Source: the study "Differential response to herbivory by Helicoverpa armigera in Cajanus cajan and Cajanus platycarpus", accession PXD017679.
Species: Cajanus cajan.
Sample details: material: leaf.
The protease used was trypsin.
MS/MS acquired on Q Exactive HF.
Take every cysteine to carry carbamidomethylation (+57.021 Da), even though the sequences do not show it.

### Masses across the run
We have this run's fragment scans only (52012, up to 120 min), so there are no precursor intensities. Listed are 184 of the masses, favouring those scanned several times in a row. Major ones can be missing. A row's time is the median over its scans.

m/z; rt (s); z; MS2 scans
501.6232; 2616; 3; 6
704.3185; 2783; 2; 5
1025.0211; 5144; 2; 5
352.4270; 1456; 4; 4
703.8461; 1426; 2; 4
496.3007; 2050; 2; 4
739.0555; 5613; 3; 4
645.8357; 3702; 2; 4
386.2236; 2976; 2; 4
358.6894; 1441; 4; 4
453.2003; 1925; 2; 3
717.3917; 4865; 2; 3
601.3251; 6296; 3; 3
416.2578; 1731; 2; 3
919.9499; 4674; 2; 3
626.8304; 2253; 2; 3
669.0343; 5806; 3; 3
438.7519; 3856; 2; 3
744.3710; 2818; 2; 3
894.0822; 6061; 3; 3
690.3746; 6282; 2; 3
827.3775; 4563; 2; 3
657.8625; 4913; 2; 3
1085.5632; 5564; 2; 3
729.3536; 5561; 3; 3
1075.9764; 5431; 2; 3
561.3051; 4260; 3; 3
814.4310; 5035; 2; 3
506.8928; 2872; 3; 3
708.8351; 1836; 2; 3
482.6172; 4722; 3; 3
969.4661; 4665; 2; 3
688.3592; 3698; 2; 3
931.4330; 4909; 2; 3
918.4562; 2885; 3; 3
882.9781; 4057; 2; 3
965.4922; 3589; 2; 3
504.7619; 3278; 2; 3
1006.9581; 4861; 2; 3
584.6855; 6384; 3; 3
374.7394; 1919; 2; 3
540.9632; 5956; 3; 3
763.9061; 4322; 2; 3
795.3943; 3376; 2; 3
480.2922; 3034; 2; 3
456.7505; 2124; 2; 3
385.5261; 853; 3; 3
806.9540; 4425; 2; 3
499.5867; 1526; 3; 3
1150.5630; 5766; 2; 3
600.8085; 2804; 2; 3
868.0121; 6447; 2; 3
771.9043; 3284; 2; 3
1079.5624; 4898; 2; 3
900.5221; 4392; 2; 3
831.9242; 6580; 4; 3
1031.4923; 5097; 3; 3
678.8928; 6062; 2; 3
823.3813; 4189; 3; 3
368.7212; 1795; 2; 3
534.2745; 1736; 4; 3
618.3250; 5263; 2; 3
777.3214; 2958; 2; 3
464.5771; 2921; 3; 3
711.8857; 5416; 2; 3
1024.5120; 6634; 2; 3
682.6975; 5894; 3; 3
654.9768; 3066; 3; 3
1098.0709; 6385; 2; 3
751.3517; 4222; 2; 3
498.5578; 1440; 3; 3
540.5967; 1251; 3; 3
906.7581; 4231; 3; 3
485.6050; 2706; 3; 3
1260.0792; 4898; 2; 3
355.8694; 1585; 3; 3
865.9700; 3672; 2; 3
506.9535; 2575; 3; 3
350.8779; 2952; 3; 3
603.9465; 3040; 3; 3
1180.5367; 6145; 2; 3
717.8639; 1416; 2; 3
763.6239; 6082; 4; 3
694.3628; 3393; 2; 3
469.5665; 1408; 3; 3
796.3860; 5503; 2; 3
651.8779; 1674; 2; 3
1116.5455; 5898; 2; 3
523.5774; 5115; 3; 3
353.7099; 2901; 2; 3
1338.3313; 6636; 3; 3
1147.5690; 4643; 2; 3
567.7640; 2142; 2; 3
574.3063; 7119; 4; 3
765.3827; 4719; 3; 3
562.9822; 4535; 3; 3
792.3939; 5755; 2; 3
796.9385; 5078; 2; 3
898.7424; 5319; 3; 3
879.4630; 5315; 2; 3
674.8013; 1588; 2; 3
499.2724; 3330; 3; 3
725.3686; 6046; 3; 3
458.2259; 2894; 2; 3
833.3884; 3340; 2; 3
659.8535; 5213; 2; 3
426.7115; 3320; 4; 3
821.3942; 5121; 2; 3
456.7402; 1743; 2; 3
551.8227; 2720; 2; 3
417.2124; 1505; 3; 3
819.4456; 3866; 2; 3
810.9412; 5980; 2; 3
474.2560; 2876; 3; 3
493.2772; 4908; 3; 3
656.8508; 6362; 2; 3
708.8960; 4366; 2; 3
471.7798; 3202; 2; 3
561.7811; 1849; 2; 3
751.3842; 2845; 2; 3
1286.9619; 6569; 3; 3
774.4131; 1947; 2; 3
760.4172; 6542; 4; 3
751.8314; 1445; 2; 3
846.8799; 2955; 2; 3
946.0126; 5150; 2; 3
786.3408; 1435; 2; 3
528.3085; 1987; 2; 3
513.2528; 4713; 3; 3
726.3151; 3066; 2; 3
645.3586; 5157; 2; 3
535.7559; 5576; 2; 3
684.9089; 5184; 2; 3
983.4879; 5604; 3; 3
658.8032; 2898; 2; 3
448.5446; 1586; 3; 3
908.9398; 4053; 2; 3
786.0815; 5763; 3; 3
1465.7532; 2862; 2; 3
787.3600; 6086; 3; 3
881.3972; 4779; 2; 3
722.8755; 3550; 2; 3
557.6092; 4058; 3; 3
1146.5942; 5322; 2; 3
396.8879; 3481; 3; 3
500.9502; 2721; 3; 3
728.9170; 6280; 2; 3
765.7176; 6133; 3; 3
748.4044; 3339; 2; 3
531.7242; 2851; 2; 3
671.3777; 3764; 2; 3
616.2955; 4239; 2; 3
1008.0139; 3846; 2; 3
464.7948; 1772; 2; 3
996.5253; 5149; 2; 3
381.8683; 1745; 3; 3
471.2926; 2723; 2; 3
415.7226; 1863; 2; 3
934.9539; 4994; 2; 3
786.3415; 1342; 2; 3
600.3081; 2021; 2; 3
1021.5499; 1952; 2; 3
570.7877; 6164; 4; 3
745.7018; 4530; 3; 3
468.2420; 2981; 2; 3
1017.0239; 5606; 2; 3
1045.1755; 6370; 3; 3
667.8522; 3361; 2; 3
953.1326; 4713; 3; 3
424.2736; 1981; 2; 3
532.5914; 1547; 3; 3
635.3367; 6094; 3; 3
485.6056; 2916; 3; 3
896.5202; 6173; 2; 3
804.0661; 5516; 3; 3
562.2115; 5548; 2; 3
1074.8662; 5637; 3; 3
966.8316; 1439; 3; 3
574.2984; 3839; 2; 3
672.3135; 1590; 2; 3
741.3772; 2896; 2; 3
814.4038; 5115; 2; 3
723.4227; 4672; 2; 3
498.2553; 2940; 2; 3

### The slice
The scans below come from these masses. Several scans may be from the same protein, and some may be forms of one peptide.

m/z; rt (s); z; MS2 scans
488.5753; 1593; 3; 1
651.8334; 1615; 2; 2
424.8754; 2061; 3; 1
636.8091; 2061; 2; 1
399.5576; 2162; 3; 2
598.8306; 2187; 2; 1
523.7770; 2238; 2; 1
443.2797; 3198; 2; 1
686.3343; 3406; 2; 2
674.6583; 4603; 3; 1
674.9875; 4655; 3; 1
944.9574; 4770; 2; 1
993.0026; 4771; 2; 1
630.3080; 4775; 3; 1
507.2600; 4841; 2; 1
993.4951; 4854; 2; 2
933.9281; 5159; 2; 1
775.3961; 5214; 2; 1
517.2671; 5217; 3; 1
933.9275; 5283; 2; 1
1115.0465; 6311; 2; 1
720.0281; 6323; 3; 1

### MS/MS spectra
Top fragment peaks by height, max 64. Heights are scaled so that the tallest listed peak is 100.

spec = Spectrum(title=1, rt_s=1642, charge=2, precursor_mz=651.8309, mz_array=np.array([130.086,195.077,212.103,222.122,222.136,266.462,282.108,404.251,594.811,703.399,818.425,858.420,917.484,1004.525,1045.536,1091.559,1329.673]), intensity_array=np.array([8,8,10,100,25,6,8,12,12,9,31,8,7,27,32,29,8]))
Putative peptide: NPSSVDEVAKEK
How sure: 0.99
From: Hydroxymethylglutaryl-CoA synthase (KK1_002715, A0A151SNR7)
Peak identities: 404.251 y3+, 703.399 y6+, 818.425 y7+, 1004.525 y9+, 1091.559 y10+, 594.811 y11++, 212.103 b2+, 130.086 y1-NH3+, 195.077 b2-NH3+, 282.108 b3-NH3+

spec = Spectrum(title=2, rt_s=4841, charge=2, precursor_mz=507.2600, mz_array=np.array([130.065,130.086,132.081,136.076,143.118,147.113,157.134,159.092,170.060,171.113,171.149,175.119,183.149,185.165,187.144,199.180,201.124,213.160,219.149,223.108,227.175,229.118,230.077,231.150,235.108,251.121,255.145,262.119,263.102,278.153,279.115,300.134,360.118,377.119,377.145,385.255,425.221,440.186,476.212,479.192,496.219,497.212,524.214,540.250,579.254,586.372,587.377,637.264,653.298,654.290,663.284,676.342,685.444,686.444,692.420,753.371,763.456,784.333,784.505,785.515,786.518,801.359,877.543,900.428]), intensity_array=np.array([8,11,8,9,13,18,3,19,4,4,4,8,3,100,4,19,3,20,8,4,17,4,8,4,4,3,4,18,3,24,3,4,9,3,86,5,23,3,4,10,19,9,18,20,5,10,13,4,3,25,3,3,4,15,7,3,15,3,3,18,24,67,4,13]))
Putative peptide: LVFNDFMK
How sure: 0.99
From: Hydroxymethylglutaryl-CoA synthase (KK1_002715, A0A151SNR7)
Peak identities: 147.113 y1+, 278.153 y2+, 425.221 y3+, 540.250 y4+, 654.290 y5+, 801.359 y6+, 900.428 y7+, 213.160 b2+, 130.086 y1-NH3+, 637.264 y5-NH3+, 784.333 y6-NH3+, 185.165 a2+, 230.077 internal ND, 235.108 internal DF-CO, 251.121 internal FM-CO, 262.119 internal FN, 263.102 internal DF, 279.115 internal FM, 377.145 internal FND, 476.212 internal VFND, 524.214 internal FNDF

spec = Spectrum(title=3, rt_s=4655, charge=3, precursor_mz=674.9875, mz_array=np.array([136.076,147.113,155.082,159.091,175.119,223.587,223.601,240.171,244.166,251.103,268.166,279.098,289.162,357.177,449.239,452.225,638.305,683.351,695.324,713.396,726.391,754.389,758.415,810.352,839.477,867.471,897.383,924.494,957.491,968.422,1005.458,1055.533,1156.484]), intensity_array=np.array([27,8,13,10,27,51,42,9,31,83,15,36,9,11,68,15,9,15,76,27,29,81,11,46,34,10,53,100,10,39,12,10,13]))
Putative peptide: RYLYSAIGMASN(deam)GWYNR
How sure: 0.99
From: PsbP C-terminal domain-containing protein (KK1_019505, A0A151TCV4)
Peak identities: 175.119 y1+, 289.162 y2+, 452.225 y3+, 638.305 y4+, 695.324 y5+, 810.352 y6+, 897.383 y7+, 968.422 y8+, 1156.484 y10+, 683.351 b5+, 754.389 b6+, 867.471 b7+, 924.494 b8+, 1055.533 b9+, 726.391 a6+, 839.477 a7+, 251.103 internal YS, 136.076 Y immonium, 159.091 W immonium

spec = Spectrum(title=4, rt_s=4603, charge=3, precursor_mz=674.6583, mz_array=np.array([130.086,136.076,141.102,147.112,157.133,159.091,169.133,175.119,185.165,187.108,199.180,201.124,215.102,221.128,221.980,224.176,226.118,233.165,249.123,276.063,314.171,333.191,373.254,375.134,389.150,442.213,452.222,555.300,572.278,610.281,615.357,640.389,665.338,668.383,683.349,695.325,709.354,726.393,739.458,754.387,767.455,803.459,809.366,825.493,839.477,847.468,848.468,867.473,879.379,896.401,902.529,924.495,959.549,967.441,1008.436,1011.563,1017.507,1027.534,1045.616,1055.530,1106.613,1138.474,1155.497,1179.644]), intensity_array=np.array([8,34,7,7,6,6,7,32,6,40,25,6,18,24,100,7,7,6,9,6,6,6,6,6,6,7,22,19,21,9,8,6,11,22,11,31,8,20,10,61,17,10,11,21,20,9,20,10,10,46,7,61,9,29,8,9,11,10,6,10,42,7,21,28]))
Compared with scan 3, this peptide measures about 0.99 Da lighter. Shared peaks include scan 3's b5+, b6+, b7+, b8+, b9+, y1+, y3+ and y5+. Shifted by that mass: scan 3's y6+ to 809.366, y7+ to 896.401, y8+ to 967.441, y10+ to 1155.497.
Putative peptide: RYLYSAIGMASNGWYNR
How sure: 0.99
From: PsbP C-terminal domain-containing protein (KK1_019505, A0A151TCV4)
Peak identities: 175.119 y1+, 452.222 y3+, 695.325 y5+, 809.366 y6+, 896.401 y7+, 967.441 y8+, 1155.497 y10+, 683.349 b5+, 754.387 b6+, 867.473 b7+, 924.495 b8+, 1055.530 b9+, 879.379 y7-NH3+, 1138.474 y10-NH3+, 665.338 b5-H2O+, 726.393 a6+, 839.477 a7+, 1027.534 a9+, 136.076 Y immonium, 159.091 W immonium
Probable co-eluting peptide: KLFGVTTLDVVR (2+, m/z 674.40): 373.254 y3+, 803.459 y7+, 902.529 y8+, 959.549 y9+, 1106.613 y10+

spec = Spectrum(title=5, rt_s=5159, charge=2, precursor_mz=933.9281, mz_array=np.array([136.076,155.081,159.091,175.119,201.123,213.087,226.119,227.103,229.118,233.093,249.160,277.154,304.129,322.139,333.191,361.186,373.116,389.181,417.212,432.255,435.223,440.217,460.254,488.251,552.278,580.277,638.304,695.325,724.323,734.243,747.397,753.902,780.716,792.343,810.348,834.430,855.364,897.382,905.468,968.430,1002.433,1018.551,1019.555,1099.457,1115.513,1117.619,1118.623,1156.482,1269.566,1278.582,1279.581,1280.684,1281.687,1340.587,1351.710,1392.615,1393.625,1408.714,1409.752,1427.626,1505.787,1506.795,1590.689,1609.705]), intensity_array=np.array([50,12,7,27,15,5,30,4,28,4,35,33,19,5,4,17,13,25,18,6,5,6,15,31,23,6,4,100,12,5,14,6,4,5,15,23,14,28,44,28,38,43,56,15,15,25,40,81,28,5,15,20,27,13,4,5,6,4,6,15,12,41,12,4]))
Relative to scan 3, this peptide measures about 156.10 Da lighter. The peaks in common include that scan's y1+, y4+, y5+, y6+, y7+, y8+ and y10+.
Putative peptide: YLYSAIGMASN(deam)GWYNR
How sure: 0.99
From: PsbP C-terminal domain-containing protein (KK1_019505, A0A151TCV4)
Peak identities: 175.119 y1+, 638.304 y4+, 695.325 y5+, 810.348 y6+, 897.382 y7+, 968.430 y8+, 1099.457 y9+, 1156.482 y10+, 1269.566 y11+, 1340.587 y12+, 1427.626 y13+, 1590.689 y14+, 277.154 b2+, 440.217 b3+, 580.277 b5-H2O+, 249.160 a2+, 304.129 internal YSA-H2O, 322.139 internal YSA, 435.223 internal LYSA, 136.076 Y immonium, 159.091 W immonium

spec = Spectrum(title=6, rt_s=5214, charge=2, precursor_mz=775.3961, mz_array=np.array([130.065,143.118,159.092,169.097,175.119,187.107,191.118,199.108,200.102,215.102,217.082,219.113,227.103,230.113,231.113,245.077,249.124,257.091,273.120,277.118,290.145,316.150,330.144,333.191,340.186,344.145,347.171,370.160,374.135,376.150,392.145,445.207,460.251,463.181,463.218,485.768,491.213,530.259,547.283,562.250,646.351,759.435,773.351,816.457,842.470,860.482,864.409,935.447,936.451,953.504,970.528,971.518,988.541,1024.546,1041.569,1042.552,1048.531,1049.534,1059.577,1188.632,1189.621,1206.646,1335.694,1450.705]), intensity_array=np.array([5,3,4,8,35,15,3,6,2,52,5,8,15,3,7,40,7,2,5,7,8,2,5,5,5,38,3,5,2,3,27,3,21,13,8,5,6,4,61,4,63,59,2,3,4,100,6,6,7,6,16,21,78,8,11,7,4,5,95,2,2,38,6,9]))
Putative peptide: VDEFAQTLVSGLDR
How sure: 0.99
From: PsbP C-terminal domain-containing protein (KK1_019505, A0A151TCV4)
Peak identities: 175.119 y1+, 290.145 y2+, 460.251 y4+, 547.283 y5+, 646.351 y6+, 759.435 y7+, 860.482 y8+, 988.541 y9+, 1059.577 y10+, 1206.646 y11+, 1335.694 y12+, 1450.705 y13+, 215.102 b2+, 344.145 b3+, 491.213 b4+, 562.250 b5+, 273.120 y2-NH3+, 530.259 y5-NH3+, 842.470 y8-H2O+, 970.528 y9-H2O+, 971.518 y9-NH3+, 485.768 y9-H2O++, 1041.569 y10-H2O+, 1042.552 y10-NH3+, 1188.632 y11-H2O+, 1189.621 y11-NH3+, 773.351 b7-H2O+, 187.107 a2+, 316.150 a3+, 463.218 a4+, 191.118 internal FA-CO, 200.102 internal AQ, 217.082 internal DE-CO, 219.113 internal FA, 230.113 internal QT, 245.077 internal DE, 249.124 internal EF-CO, 277.118 internal EF, 347.171 internal FAQ, 374.135 internal DEF-H2O, 392.145 internal DEF, 463.181 internal DEFA

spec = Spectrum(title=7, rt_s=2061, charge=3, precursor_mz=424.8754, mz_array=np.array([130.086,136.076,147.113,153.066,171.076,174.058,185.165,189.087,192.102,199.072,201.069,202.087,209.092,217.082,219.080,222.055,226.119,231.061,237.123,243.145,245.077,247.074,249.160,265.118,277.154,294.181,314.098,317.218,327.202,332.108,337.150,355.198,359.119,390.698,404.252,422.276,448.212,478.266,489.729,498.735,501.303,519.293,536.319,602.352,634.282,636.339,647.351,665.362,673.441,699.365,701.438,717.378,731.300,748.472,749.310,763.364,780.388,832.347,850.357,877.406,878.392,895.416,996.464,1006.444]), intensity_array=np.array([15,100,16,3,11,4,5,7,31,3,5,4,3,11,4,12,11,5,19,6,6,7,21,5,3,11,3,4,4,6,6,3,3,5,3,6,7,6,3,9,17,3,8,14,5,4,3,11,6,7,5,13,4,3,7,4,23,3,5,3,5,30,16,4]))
Putative peptide: IYTDDENKFK
How sure: 0.99
From: PsbP C-terminal domain-containing protein (KK1_019505, A0A151TCV4)
Peak identities: 147.113 y1+, 294.181 y2+, 422.276 y3+, 536.319 y4+, 665.362 y5+, 780.388 y6+, 390.698 y6++, 895.416 y7+, 448.212 y7++, 996.464 y8+, 498.735 y8++, 277.154 b2+, 130.086 y1-NH3+, 519.293 y4-NH3+, 647.351 y5-H2O+, 763.364 y6-NH3+, 877.406 y7-H2O+, 878.392 y7-NH3+, 489.729 y8-H2O++, 249.160 a2+, 189.087 internal TD-CO, 199.072 internal TD-H2O, 217.082 internal TD, 231.061 internal DD, 237.123 internal YT-CO, 243.145 internal NK, 245.077 internal DE, 265.118 internal YT, 314.098 internal TDD-H2O, 332.108 internal TDD, 359.119 internal DEN, 136.076 Y immonium

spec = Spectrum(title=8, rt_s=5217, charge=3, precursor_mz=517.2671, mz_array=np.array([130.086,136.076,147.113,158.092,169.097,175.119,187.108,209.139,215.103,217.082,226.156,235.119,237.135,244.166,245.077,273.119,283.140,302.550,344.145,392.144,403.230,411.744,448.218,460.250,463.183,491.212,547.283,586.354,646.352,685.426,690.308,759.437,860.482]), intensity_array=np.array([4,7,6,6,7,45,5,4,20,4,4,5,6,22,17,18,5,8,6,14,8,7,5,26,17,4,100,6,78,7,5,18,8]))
The same neutral mass as scan 6, at another charge and at about the same time. Shared peaks include scan 6's b3+, b4+, y1+, y4+, y5+, y6+, y7+ and y8+.
Putative peptide: VDEFAQTLVSGLDR
How sure: 0.99
From: PsbP C-terminal domain-containing protein (KK1_019505, A0A151TCV4)
Peak identities: 175.119 y1+, 403.230 y3+, 460.250 y4+, 547.283 y5+, 646.352 y6+, 759.437 y7+, 860.482 y8+, 215.103 b2+, 344.145 b3+, 491.212 b4+, 690.308 b6+, 158.092 y1-NH3+, 273.119 y2-NH3+, 187.108 a2+, 217.082 internal DE-CO, 245.077 internal DE, 392.144 internal DEF, 448.218 internal FAQT, 463.183 internal DEFA

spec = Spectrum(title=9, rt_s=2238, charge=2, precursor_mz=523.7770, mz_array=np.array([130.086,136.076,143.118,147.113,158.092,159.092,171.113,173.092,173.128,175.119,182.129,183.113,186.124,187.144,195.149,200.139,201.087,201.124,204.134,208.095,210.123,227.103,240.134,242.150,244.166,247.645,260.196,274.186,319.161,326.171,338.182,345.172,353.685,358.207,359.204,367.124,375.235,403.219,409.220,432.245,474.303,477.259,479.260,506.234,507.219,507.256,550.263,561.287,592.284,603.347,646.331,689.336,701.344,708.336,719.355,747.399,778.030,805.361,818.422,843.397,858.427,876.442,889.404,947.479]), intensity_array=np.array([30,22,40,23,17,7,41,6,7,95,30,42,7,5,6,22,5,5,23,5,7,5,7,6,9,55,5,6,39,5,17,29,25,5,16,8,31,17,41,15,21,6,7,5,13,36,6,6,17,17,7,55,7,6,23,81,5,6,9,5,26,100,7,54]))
Putative peptide: VAEGSEVSLR
How sure: 0.99
From: MBD domain-containing protein (KK1_047037, A0A151QPT3)
Peak identities: 175.119 y1+, 375.235 y3+, 474.303 y4+, 603.347 y5+, 747.399 y7+, 876.442 y8+, 947.479 y9+, 171.113 b2+, 158.092 y1-NH3+, 358.207 y3-NH3+, 858.427 y8-H2O+, 143.118 a2+, 173.092 internal AE-CO, 173.128 internal SL-CO, 183.113 internal SL-H2O, 201.087 internal AE, 201.124 internal SL

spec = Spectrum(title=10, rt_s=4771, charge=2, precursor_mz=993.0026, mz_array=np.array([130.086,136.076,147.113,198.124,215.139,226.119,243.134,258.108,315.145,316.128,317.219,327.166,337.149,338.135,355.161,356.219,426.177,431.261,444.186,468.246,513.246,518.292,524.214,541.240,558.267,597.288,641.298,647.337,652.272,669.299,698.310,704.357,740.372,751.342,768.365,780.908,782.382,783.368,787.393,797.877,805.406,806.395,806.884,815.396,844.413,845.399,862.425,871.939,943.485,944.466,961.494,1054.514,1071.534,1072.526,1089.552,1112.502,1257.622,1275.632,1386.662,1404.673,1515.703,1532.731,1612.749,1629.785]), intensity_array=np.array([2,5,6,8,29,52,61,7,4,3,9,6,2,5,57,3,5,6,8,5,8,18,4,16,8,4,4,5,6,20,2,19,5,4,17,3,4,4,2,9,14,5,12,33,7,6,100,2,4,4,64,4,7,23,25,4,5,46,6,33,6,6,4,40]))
Putative peptide: IEIPQEWQVGTGESNGLK
How sure: 0.99
From: PsbP C-terminal domain-containing protein (KK1_019505, A0A151TCV4)
Peak identities: 147.113 y1+, 317.219 y3+, 431.261 y4+, 518.292 y5+, 647.337 y6+, 704.357 y7+, 805.406 y8+, 862.425 y9+, 961.494 y10+, 1089.552 y11+, 1275.632 y12+, 1404.673 y13+, 1532.731 y14+, 1629.785 y15+, 815.396 y15++, 871.939 y16++, 243.134 b2+, 356.219 b3+, 130.086 y1-NH3+, 787.393 y8-H2O+, 844.413 y9-H2O+, 845.399 y9-NH3+, 943.485 y10-H2O+, 944.466 y10-NH3+, 1071.534 y11-H2O+, 1072.526 y11-NH3+, 1257.622 y12-H2O+, 1386.662 y13-H2O+, 1515.703 y14-NH3+, 1612.749 y15-NH3+, 806.395 y15-H2O++, 806.884 y15-NH3++, 215.139 a2+, 198.124 internal PQ-CO, 226.119 internal PQ, 258.108 internal QE, 315.145 internal WQ, 316.128 internal EW, 337.149 internal PQE-H2O, 355.161 internal PQE, 426.177 internal QEW-H2O, 444.186 internal QEW, 468.246 internal EIPQ, 541.240 internal PQEW, 669.299 internal PQEWQ, 768.365 internal PQEWQV

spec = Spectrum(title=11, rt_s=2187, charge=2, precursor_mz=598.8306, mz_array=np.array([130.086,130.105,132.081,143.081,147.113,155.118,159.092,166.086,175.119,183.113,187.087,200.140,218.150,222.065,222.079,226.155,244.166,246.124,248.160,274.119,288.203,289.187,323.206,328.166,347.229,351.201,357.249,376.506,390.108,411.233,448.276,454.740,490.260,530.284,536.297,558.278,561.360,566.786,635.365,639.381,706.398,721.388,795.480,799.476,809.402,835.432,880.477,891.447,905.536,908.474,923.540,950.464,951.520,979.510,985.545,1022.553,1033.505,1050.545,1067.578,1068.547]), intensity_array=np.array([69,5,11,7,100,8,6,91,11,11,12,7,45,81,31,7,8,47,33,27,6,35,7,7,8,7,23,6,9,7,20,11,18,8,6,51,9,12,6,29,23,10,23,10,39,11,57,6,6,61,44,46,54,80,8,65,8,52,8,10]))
Putative peptide: SWQRPPGVAAK
How sure: 0.99
From: PsbP C-terminal domain-containing protein (KK1_019505, A0A151TCV4)
Peak identities: 147.113 y1+, 218.150 y2+, 289.187 y3+, 639.381 y7+, 795.480 y8+, 923.540 y9+, 274.119 b2+, 558.278 b4+, 328.166 b5++, 809.402 b7+, 908.474 b8+, 454.740 b8++, 979.510 b9+, 490.260 b9++, 1050.545 b10+, 130.086 y1-NH3+, 200.140 y2-H2O+, 891.447 b8-NH3+, 246.124 a2+, 530.284 a4+, 880.477 a8+, 951.520 a9+, 1022.553 a10+, 143.081 internal AA, 351.201 internal PPGV, 159.092 W immonium
Probable co-eluting peptide: VM(ox)DNCLTVTK (2+, m/z 598.79): 248.160 y2+, 347.229 y3+, 448.276 y4+, 561.360 y5+, 721.388 y6+, 835.432 y7+, 950.464 y8+

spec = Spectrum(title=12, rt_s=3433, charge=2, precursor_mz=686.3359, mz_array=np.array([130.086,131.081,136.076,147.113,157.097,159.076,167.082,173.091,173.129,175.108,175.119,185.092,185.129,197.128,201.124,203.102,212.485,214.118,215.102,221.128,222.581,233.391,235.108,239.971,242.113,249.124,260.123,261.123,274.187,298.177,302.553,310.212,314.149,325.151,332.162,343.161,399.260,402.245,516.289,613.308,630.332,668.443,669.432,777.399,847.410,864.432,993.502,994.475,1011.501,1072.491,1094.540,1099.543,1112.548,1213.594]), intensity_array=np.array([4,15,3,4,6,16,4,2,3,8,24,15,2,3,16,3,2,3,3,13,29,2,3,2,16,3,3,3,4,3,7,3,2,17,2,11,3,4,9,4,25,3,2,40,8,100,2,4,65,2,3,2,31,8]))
Putative peptide: none found

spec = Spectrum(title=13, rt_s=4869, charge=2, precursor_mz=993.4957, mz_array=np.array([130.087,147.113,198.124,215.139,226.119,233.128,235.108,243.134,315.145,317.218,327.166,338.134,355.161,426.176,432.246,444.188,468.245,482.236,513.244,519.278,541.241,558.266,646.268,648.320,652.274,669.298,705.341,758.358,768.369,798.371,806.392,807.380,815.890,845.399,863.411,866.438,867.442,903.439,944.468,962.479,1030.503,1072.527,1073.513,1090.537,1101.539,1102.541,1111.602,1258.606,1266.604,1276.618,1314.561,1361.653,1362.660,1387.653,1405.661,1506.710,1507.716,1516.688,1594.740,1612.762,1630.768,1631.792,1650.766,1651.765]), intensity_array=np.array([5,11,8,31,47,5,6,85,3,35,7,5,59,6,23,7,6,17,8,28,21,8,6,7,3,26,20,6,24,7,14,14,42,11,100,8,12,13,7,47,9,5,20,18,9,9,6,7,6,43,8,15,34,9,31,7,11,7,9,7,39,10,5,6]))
Relative to scan 10, the neutral mass is about 0.99 Da heavier. Shared peaks include scan 10's b2+, y1+ and y3+. Shifted by that mass: scan 10's y4+ to 432.246, y5+ to 519.278, y6+ to 648.320, y7+ to 705.341, y8+ to 806.392.
Putative peptide: IEIPQEWQVGTGESN(deam)GLK
How sure: 0.99
From: PsbP C-terminal domain-containing protein (KK1_019505, A0A151TCV4)
Peak identities: 147.113 y1+, 317.218 y3+, 432.246 y4+, 519.278 y5+, 648.320 y6+, 705.341 y7+, 806.392 y8+, 863.411 y9+, 962.479 y10+, 1090.537 y11+, 1276.618 y12+, 1405.661 y13+, 1630.768 y15+, 815.890 y15++, 243.134 b2+, 130.087 y1-NH3+, 845.399 y9-H2O+, 944.468 y10-H2O+, 1072.527 y11-H2O+, 1073.513 y11-NH3+, 1258.606 y12-H2O+, 1387.653 y13-H2O+, 1516.688 y14-NH3+, 758.358 y14-H2O++, 1612.762 y15-H2O+, 807.380 y15-NH3++, 1651.765 b15-H2O+, 215.139 a2+, 198.124 internal PQ-CO, 226.119 internal PQ, 315.145 internal WQ, 355.161 internal PQE, 426.176 internal QEW-H2O, 444.188 internal QEW, 468.245 internal EIPQ, 541.241 internal PQEW, 669.298 internal PQEWQ, 768.369 internal PQEWQV

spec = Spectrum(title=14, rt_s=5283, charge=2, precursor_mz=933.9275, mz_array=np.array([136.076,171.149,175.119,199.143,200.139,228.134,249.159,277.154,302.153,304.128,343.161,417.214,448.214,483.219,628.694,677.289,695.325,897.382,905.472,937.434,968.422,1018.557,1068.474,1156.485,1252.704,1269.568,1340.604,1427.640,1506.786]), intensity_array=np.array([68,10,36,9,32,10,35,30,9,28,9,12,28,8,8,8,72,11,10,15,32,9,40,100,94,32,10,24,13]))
The same precursor as scan 5, but 2 min later. Recurring here: scan 5's y1+, y5+, y7+, y8+, y10+, y11+, y12+ and y13+.
Putative peptide: YLYSAIGMASN(deam)GWYNR
How sure: 0.95
From: PsbP C-terminal domain-containing protein (KK1_019505, A0A151TCV4)
Peak identities: 175.119 y1+, 695.325 y5+, 897.382 y7+, 968.422 y8+, 1156.485 y10+, 1269.568 y11+, 1340.604 y12+, 1427.640 y13+, 277.154 b2+, 249.159 a2+, 302.153 internal IGM, 136.076 Y immonium

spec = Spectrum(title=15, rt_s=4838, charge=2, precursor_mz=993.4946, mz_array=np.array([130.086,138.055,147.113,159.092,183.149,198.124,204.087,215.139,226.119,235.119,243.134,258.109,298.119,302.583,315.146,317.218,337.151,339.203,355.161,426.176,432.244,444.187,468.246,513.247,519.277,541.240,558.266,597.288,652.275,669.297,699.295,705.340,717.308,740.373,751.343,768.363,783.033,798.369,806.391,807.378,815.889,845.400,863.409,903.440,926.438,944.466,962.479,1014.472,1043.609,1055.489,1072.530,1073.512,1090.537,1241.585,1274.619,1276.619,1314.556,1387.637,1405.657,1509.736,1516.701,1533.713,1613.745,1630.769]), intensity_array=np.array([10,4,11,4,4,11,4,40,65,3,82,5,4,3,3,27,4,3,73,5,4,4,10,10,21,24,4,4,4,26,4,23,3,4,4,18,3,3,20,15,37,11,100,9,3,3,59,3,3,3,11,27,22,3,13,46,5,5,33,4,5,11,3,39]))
Same precursor as scan 13. Recurring here: that scan's y8+, y9+, y10+, y11+, y12+, y13+, y15+ and y15++.
Putative peptide: IEIPQEWQVGTGESN(deam)GLK
How sure: 0.99
From: PsbP C-terminal domain-containing protein (KK1_019505, A0A151TCV4)
Peak identities: 147.113 y1+, 317.218 y3+, 432.244 y4+, 519.277 y5+, 705.340 y7+, 806.391 y8+, 863.409 y9+, 962.479 y10+, 1090.537 y11+, 1276.619 y12+, 1405.657 y13+, 1533.713 y14+, 1630.769 y15+, 815.889 y15++, 243.134 b2+, 130.086 y1-NH3+, 845.400 y9-H2O+, 944.466 y10-H2O+, 1072.530 y11-H2O+, 1073.512 y11-NH3+, 1387.637 y13-H2O+, 1516.701 y14-NH3+, 1613.745 y15-NH3+, 807.378 y15-NH3++, 215.139 a2+, 198.124 internal PQ-CO, 226.119 internal PQ, 258.109 internal QE, 315.146 internal WQ, 337.151 internal PQE-H2O, 339.203 internal IPQ, 355.161 internal PQE, 426.176 internal QEW-H2O, 444.187 internal QEW, 468.246 internal EIPQ, 541.240 internal PQEW, 669.297 internal PQEWQ, 768.363 internal PQEWQV, 159.092 W immonium

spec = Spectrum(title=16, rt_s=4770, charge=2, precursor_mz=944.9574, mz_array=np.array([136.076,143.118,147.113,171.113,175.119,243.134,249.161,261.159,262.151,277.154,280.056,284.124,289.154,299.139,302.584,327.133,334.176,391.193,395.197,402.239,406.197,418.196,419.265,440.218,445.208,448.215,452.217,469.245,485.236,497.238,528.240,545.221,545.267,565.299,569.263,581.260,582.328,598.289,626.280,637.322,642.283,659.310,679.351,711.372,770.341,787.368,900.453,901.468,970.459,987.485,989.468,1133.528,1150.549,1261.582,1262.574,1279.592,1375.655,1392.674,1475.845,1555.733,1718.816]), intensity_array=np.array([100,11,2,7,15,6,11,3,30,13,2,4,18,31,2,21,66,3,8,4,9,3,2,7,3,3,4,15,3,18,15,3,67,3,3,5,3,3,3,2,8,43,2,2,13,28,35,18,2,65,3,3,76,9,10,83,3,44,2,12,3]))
Putative peptide: GIYYIEYSLQNPGESR
How sure: 0.99
From: PsbP C-terminal domain-containing protein (KK1_019505, A0A151TCV4)
Peak identities: 175.119 y1+, 262.151 y2+, 391.193 y3+, 448.215 y4+, 545.267 y5+, 659.310 y6+, 787.368 y7+, 900.453 y8+, 987.485 y9+, 1150.549 y10+, 1279.592 y11+, 1392.674 y12+, 1555.733 y13+, 1718.816 y14+, 171.113 b2+, 334.176 b3+, 497.238 b4+, 989.468 b8+, 528.240 y5-NH3+, 642.283 y6-NH3+, 770.341 y7-NH3+, 970.459 y9-NH3+, 485.236 y9-H2O++, 1133.528 y10-NH3+, 1261.582 y11-H2O+, 1262.574 y11-NH3+, 1375.655 y12-NH3+, 143.118 a2+, 469.245 a4+, 243.134 internal IE, 249.161 internal IY-CO, 277.154 internal IY, 284.124 internal PGE, 299.139 internal YY-CO, 327.133 internal YY, 406.197 internal YIE, 440.218 internal IYY, 569.263 internal YYIE, 136.076 Y immonium

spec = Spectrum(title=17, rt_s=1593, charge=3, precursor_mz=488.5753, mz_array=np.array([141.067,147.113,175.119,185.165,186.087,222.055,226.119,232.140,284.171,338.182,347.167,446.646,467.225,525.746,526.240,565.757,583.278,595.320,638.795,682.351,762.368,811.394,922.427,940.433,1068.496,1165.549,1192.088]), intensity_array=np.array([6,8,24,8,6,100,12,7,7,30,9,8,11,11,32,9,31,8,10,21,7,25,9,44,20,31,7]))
Putative peptide: IGQPQEESKEYR
How sure: 0.99
From: MBD domain-containing protein (KK1_047037, A0A151QPT3)
Peak identities: 175.119 y1+, 338.182 y2+, 467.225 y3+, 595.320 y4+, 682.351 y5+, 811.394 y6+, 940.433 y7+, 1068.496 y8+, 1165.549 y9+, 583.278 y9++, 922.427 y7-H2O+, 525.746 y8-H2O++, 526.240 y8-NH3++, 638.795 y10-NH3++, 186.087 internal GQ, 226.119 internal QP

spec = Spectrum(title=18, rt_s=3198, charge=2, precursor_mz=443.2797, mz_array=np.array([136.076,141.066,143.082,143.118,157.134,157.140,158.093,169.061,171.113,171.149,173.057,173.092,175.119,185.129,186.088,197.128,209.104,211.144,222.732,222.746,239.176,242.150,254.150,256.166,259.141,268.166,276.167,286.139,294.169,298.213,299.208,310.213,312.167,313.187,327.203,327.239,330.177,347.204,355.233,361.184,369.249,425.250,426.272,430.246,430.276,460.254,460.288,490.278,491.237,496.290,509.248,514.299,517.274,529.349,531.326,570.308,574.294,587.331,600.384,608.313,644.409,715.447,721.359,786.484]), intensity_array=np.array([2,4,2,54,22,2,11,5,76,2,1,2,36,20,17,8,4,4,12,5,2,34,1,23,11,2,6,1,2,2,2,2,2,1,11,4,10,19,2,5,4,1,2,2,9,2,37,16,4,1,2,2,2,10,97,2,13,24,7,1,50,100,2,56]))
Putative peptide: VAALVEKR
How sure: 0.75
From: CRM domain-containing protein (KK1_014884, A0A151SXC5), if the peptide is right
Peak identities: 175.119 y1+, 531.326 y4+, 644.409 y5+, 715.447 y6+, 786.484 y7+, 171.113 b2+, 242.150 b3+, 355.233 b4+, 158.093 y1-NH3+, 514.299 y4-NH3+, 143.118 a2+, 327.239 a4+, 143.082 internal AA, 157.134 internal AL-CO, 185.129 internal AL, 256.166 internal AAL

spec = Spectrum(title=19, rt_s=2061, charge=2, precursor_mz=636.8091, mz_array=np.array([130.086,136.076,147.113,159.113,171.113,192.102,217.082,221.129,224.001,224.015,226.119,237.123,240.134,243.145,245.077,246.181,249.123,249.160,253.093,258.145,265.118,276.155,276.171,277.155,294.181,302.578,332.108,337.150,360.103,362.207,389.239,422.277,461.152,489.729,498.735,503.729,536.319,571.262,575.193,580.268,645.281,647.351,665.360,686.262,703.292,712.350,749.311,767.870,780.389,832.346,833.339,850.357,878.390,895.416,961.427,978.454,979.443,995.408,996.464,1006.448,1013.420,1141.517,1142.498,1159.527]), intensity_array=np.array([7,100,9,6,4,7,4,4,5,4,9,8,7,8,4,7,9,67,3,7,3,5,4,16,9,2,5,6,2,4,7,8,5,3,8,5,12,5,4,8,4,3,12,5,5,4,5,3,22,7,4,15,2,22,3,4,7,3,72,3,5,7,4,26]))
Same neutral mass as scan 7, at another charge and at about the same time. Recurring here: scan 7's y2+, y3+, y4+, y5+, y6+, y7+, y8+ and y8++.
Putative peptide: IYTDDENKFK
How sure: 0.99
From: PsbP C-terminal domain-containing protein (KK1_019505, A0A151TCV4)
Peak identities: 147.113 y1+, 294.181 y2+, 422.277 y3+, 536.319 y4+, 665.360 y5+, 780.389 y6+, 895.416 y7+, 996.464 y8+, 498.735 y8++, 1159.527 y9+, 580.268 y9++, 277.155 b2+, 979.443 b8+, 130.086 y1-NH3+, 276.171 y2-H2O+, 647.351 y5-H2O+, 878.390 y7-NH3+, 978.454 y8-H2O+, 489.729 y8-H2O++, 1141.517 y9-H2O+, 1142.498 y9-NH3+, 571.262 y9-H2O++, 833.339 b7-H2O+, 961.427 b8-H2O+, 249.160 a2+, 217.082 internal TD, 237.123 internal YT-CO, 243.145 internal NK, 245.077 internal DE, 265.118 internal YT, 332.108 internal TDD, 360.103 internal DDE, 461.152 internal TDDE, 136.076 Y immonium

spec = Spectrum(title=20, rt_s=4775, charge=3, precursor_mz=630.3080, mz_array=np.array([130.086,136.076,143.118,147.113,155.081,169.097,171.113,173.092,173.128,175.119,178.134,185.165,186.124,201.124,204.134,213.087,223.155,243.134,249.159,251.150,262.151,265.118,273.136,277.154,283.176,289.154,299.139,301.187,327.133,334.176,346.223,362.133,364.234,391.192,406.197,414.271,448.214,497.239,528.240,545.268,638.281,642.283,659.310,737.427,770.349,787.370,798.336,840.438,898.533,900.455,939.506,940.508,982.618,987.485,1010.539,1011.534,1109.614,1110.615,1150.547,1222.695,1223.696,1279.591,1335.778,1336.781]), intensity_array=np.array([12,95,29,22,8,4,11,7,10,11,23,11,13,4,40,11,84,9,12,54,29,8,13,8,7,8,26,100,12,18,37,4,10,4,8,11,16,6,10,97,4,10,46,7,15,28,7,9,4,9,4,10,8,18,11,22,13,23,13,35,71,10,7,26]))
Same neutral mass as scan 16, at another charge and at about the same time. Shared peaks include that scan's y4+, y5+, y6+, y7+, y8+, y9+, y10+ and y11+.
Putative peptide: GIYYIEYSLQNPGESR
How sure: 0.99
From: PsbP C-terminal domain-containing protein (KK1_019505, A0A151TCV4)
Peak identities: 175.119 y1+, 262.151 y2+, 391.192 y3+, 448.214 y4+, 545.268 y5+, 273.136 y5++, 659.310 y6+, 787.370 y7+, 900.455 y8+, 987.485 y9+, 1150.547 y10+, 1279.591 y11+, 171.113 b2+, 334.176 b3+, 497.239 b4+, 528.240 y5-NH3+, 642.283 y6-NH3+, 770.349 y7-NH3+, 143.118 a2+, 406.197 internal YIE, 136.076 Y immonium

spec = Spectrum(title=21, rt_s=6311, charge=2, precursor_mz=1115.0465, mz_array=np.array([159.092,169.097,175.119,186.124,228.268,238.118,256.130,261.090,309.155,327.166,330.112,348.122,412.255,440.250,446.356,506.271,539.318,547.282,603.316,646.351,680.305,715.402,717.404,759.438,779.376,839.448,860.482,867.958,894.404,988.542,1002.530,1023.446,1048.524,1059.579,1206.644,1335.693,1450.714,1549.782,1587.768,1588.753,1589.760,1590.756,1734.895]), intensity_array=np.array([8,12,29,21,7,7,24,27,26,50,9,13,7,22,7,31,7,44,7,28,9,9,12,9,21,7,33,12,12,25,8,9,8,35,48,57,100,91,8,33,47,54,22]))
Relative to scan 8, the neutral mass is about 679.30 Da heavier. Recurring here: that scan's y1+, y5+, y6+, y7+ and y8+. Shifted by that mass: scan 8's b2+ to 894.404 (b8+ here), b3+ to 1023.446 (b9+ here).
Putative peptide: MESFGKVDEFAQTLVSGLDR
How sure: 0.99
From: PsbP C-terminal domain-containing protein (KK1_019505, A0A151TCV4)
Peak identities: 175.119 y1+, 547.282 y5+, 646.351 y6+, 759.438 y7+, 860.482 y8+, 988.542 y9+, 1059.579 y10+, 1206.644 y11+, 1335.693 y12+, 1450.714 y13+, 1549.782 y14+, 839.448 y15++, 1734.895 y16+, 867.958 y16++, 261.090 b2+, 348.122 b3+, 680.305 b6+, 779.376 b7+, 894.404 b8+, 1023.446 b9+, 330.112 b3-H2O+, 186.124 internal GK

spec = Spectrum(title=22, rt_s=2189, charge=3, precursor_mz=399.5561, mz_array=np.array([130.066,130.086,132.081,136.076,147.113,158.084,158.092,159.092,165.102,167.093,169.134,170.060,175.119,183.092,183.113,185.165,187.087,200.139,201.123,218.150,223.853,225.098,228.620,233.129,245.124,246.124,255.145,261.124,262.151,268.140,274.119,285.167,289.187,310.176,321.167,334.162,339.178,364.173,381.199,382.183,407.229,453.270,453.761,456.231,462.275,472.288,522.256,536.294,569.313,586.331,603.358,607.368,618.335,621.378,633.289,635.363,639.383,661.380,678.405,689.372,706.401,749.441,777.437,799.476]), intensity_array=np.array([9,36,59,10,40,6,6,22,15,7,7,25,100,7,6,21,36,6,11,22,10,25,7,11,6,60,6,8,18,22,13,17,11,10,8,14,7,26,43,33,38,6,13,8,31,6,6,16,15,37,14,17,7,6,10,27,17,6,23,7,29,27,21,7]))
The same neutral mass as scan 11, in a different charge state and at about the same time. Shared peaks include that scan's b2+, y1+, y2+, y3+ and y7+.
Putative peptide: SWQRPPGVAAK
How sure: 0.99
From: PsbP C-terminal domain-containing protein (KK1_019505, A0A151TCV4)
Peak identities: 147.113 y1+, 218.150 y2+, 289.187 y3+, 639.383 y7+, 462.275 y9++, 274.119 b2+, 130.086 y1-NH3+, 200.139 y2-H2O+, 201.123 y2-NH3+, 453.761 y9-NH3++, 246.124 a2+, 159.092 W immonium

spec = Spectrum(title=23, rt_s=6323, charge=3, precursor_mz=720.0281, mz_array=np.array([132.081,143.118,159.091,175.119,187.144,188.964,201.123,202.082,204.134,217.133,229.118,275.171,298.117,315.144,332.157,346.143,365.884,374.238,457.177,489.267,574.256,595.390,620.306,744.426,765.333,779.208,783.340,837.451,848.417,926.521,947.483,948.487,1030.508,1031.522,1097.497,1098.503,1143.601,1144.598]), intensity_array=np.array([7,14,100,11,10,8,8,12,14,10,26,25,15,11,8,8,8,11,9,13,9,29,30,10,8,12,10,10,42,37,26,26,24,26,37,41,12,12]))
Putative peptide: EGQHPFSLSNIVEVMDVAGK at M+1
How sure: 0.90
From: Hydroxymethylglutaryl-CoA synthase (KK1_002715, A0A151SNR7)
Peak identities: 204.134 y2+, 275.171 y3+, 374.238 y4+, 489.267 y5+, 620.306 y6+, 848.417 y8+, 947.483 y9+, 783.340 b7+, 1097.497 b10+, 765.333 b7-H2O+, 332.157 internal PFS, 346.143 internal VMD, 948.487 y9+ isotope, 1098.503 b10+ isotope

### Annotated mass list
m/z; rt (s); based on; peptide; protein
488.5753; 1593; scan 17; IGQPQEESKEYR; MBD domain-containing protein (A0A151QPT3)
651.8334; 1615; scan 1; NPSSVDEVAKEK; Hydroxymethylglutaryl-CoA synthase (A0A151SNR7)
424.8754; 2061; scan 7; IYTDDENKFK; PsbP C-terminal domain-containing protein (A0A151TCV4)
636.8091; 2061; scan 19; IYTDDENKFK; PsbP C-terminal domain-containing protein (A0A151TCV4)
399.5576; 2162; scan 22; SWQRPPGVAAK; PsbP C-terminal domain-containing protein (A0A151TCV4)
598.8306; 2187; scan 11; SWQRPPGVAAK; PsbP C-terminal domain-containing protein (A0A151TCV4)
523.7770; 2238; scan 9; VAEGSEVSLR; MBD domain-containing protein (A0A151QPT3)
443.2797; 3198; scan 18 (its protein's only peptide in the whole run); VAALVEKR (uncertain); CRM domain-containing protein (A0A151SXC5), if the peptide is right (rests on one peptide)
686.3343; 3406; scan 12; no label; -
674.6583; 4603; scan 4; RYLYSAIGMASNGWYNR; PsbP C-terminal domain-containing protein (A0A151TCV4)
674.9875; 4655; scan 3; RYLYSAIGMASN(deam)GWYNR; PsbP C-terminal domain-containing protein (A0A151TCV4)
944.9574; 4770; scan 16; GIYYIEYSLQNPGESR; PsbP C-terminal domain-containing protein (A0A151TCV4)
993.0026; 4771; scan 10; IEIPQEWQVGTGESNGLK; PsbP C-terminal domain-containing protein (A0A151TCV4)
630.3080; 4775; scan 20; GIYYIEYSLQNPGESR; PsbP C-terminal domain-containing protein (A0A151TCV4)
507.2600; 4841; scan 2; LVFNDFMK; Hydroxymethylglutaryl-CoA synthase (A0A151SNR7)
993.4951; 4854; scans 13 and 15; IEIPQEWQVGTGESN(deam)GLK; PsbP C-terminal domain-containing protein (A0A151TCV4)
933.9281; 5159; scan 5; YLYSAIGMASN(deam)GWYNR; PsbP C-terminal domain-containing protein (A0A151TCV4)
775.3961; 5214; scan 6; VDEFAQTLVSGLDR; PsbP C-terminal domain-containing protein (A0A151TCV4)
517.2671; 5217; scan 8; VDEFAQTLVSGLDR; PsbP C-terminal domain-containing protein (A0A151TCV4)
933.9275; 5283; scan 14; YLYSAIGMASN(deam)GWYNR; PsbP C-terminal domain-containing protein (A0A151TCV4)
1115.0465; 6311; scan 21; MESFGKVDEFAQTLVSGLDR; PsbP C-terminal domain-containing protein (A0A151TCV4)
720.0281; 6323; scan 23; EGQHPFSLSNIVEVMDVAGK at M+1; Hydroxymethylglutaryl-CoA synthase (A0A151SNR7)

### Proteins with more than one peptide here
- Scans 1, 2 and 23: 3 peptides of Hydroxymethylglutaryl-CoA synthase (KK1_002715, A0A151SNR7). These scans cover residues 261-280 and 372-391 of its 467 residues.
- Scans 3, 4, 5, 6, 7, 8, 10, 11, 13, 14, 15, 16, 19, 20, 21 and 22: 8 peptides of PsbP C-terminal domain-containing protein (KK1_019505, A0A151TCV4). These scans cover residues 81-108, 137-167 and 176-208 of its 238 residues.
- Scans 9 and 17: 2 peptides of MBD domain-containing protein (KK1_047037, A0A151QPT3). These scans cover residues 202-211 and 217-228 of its 301 residues.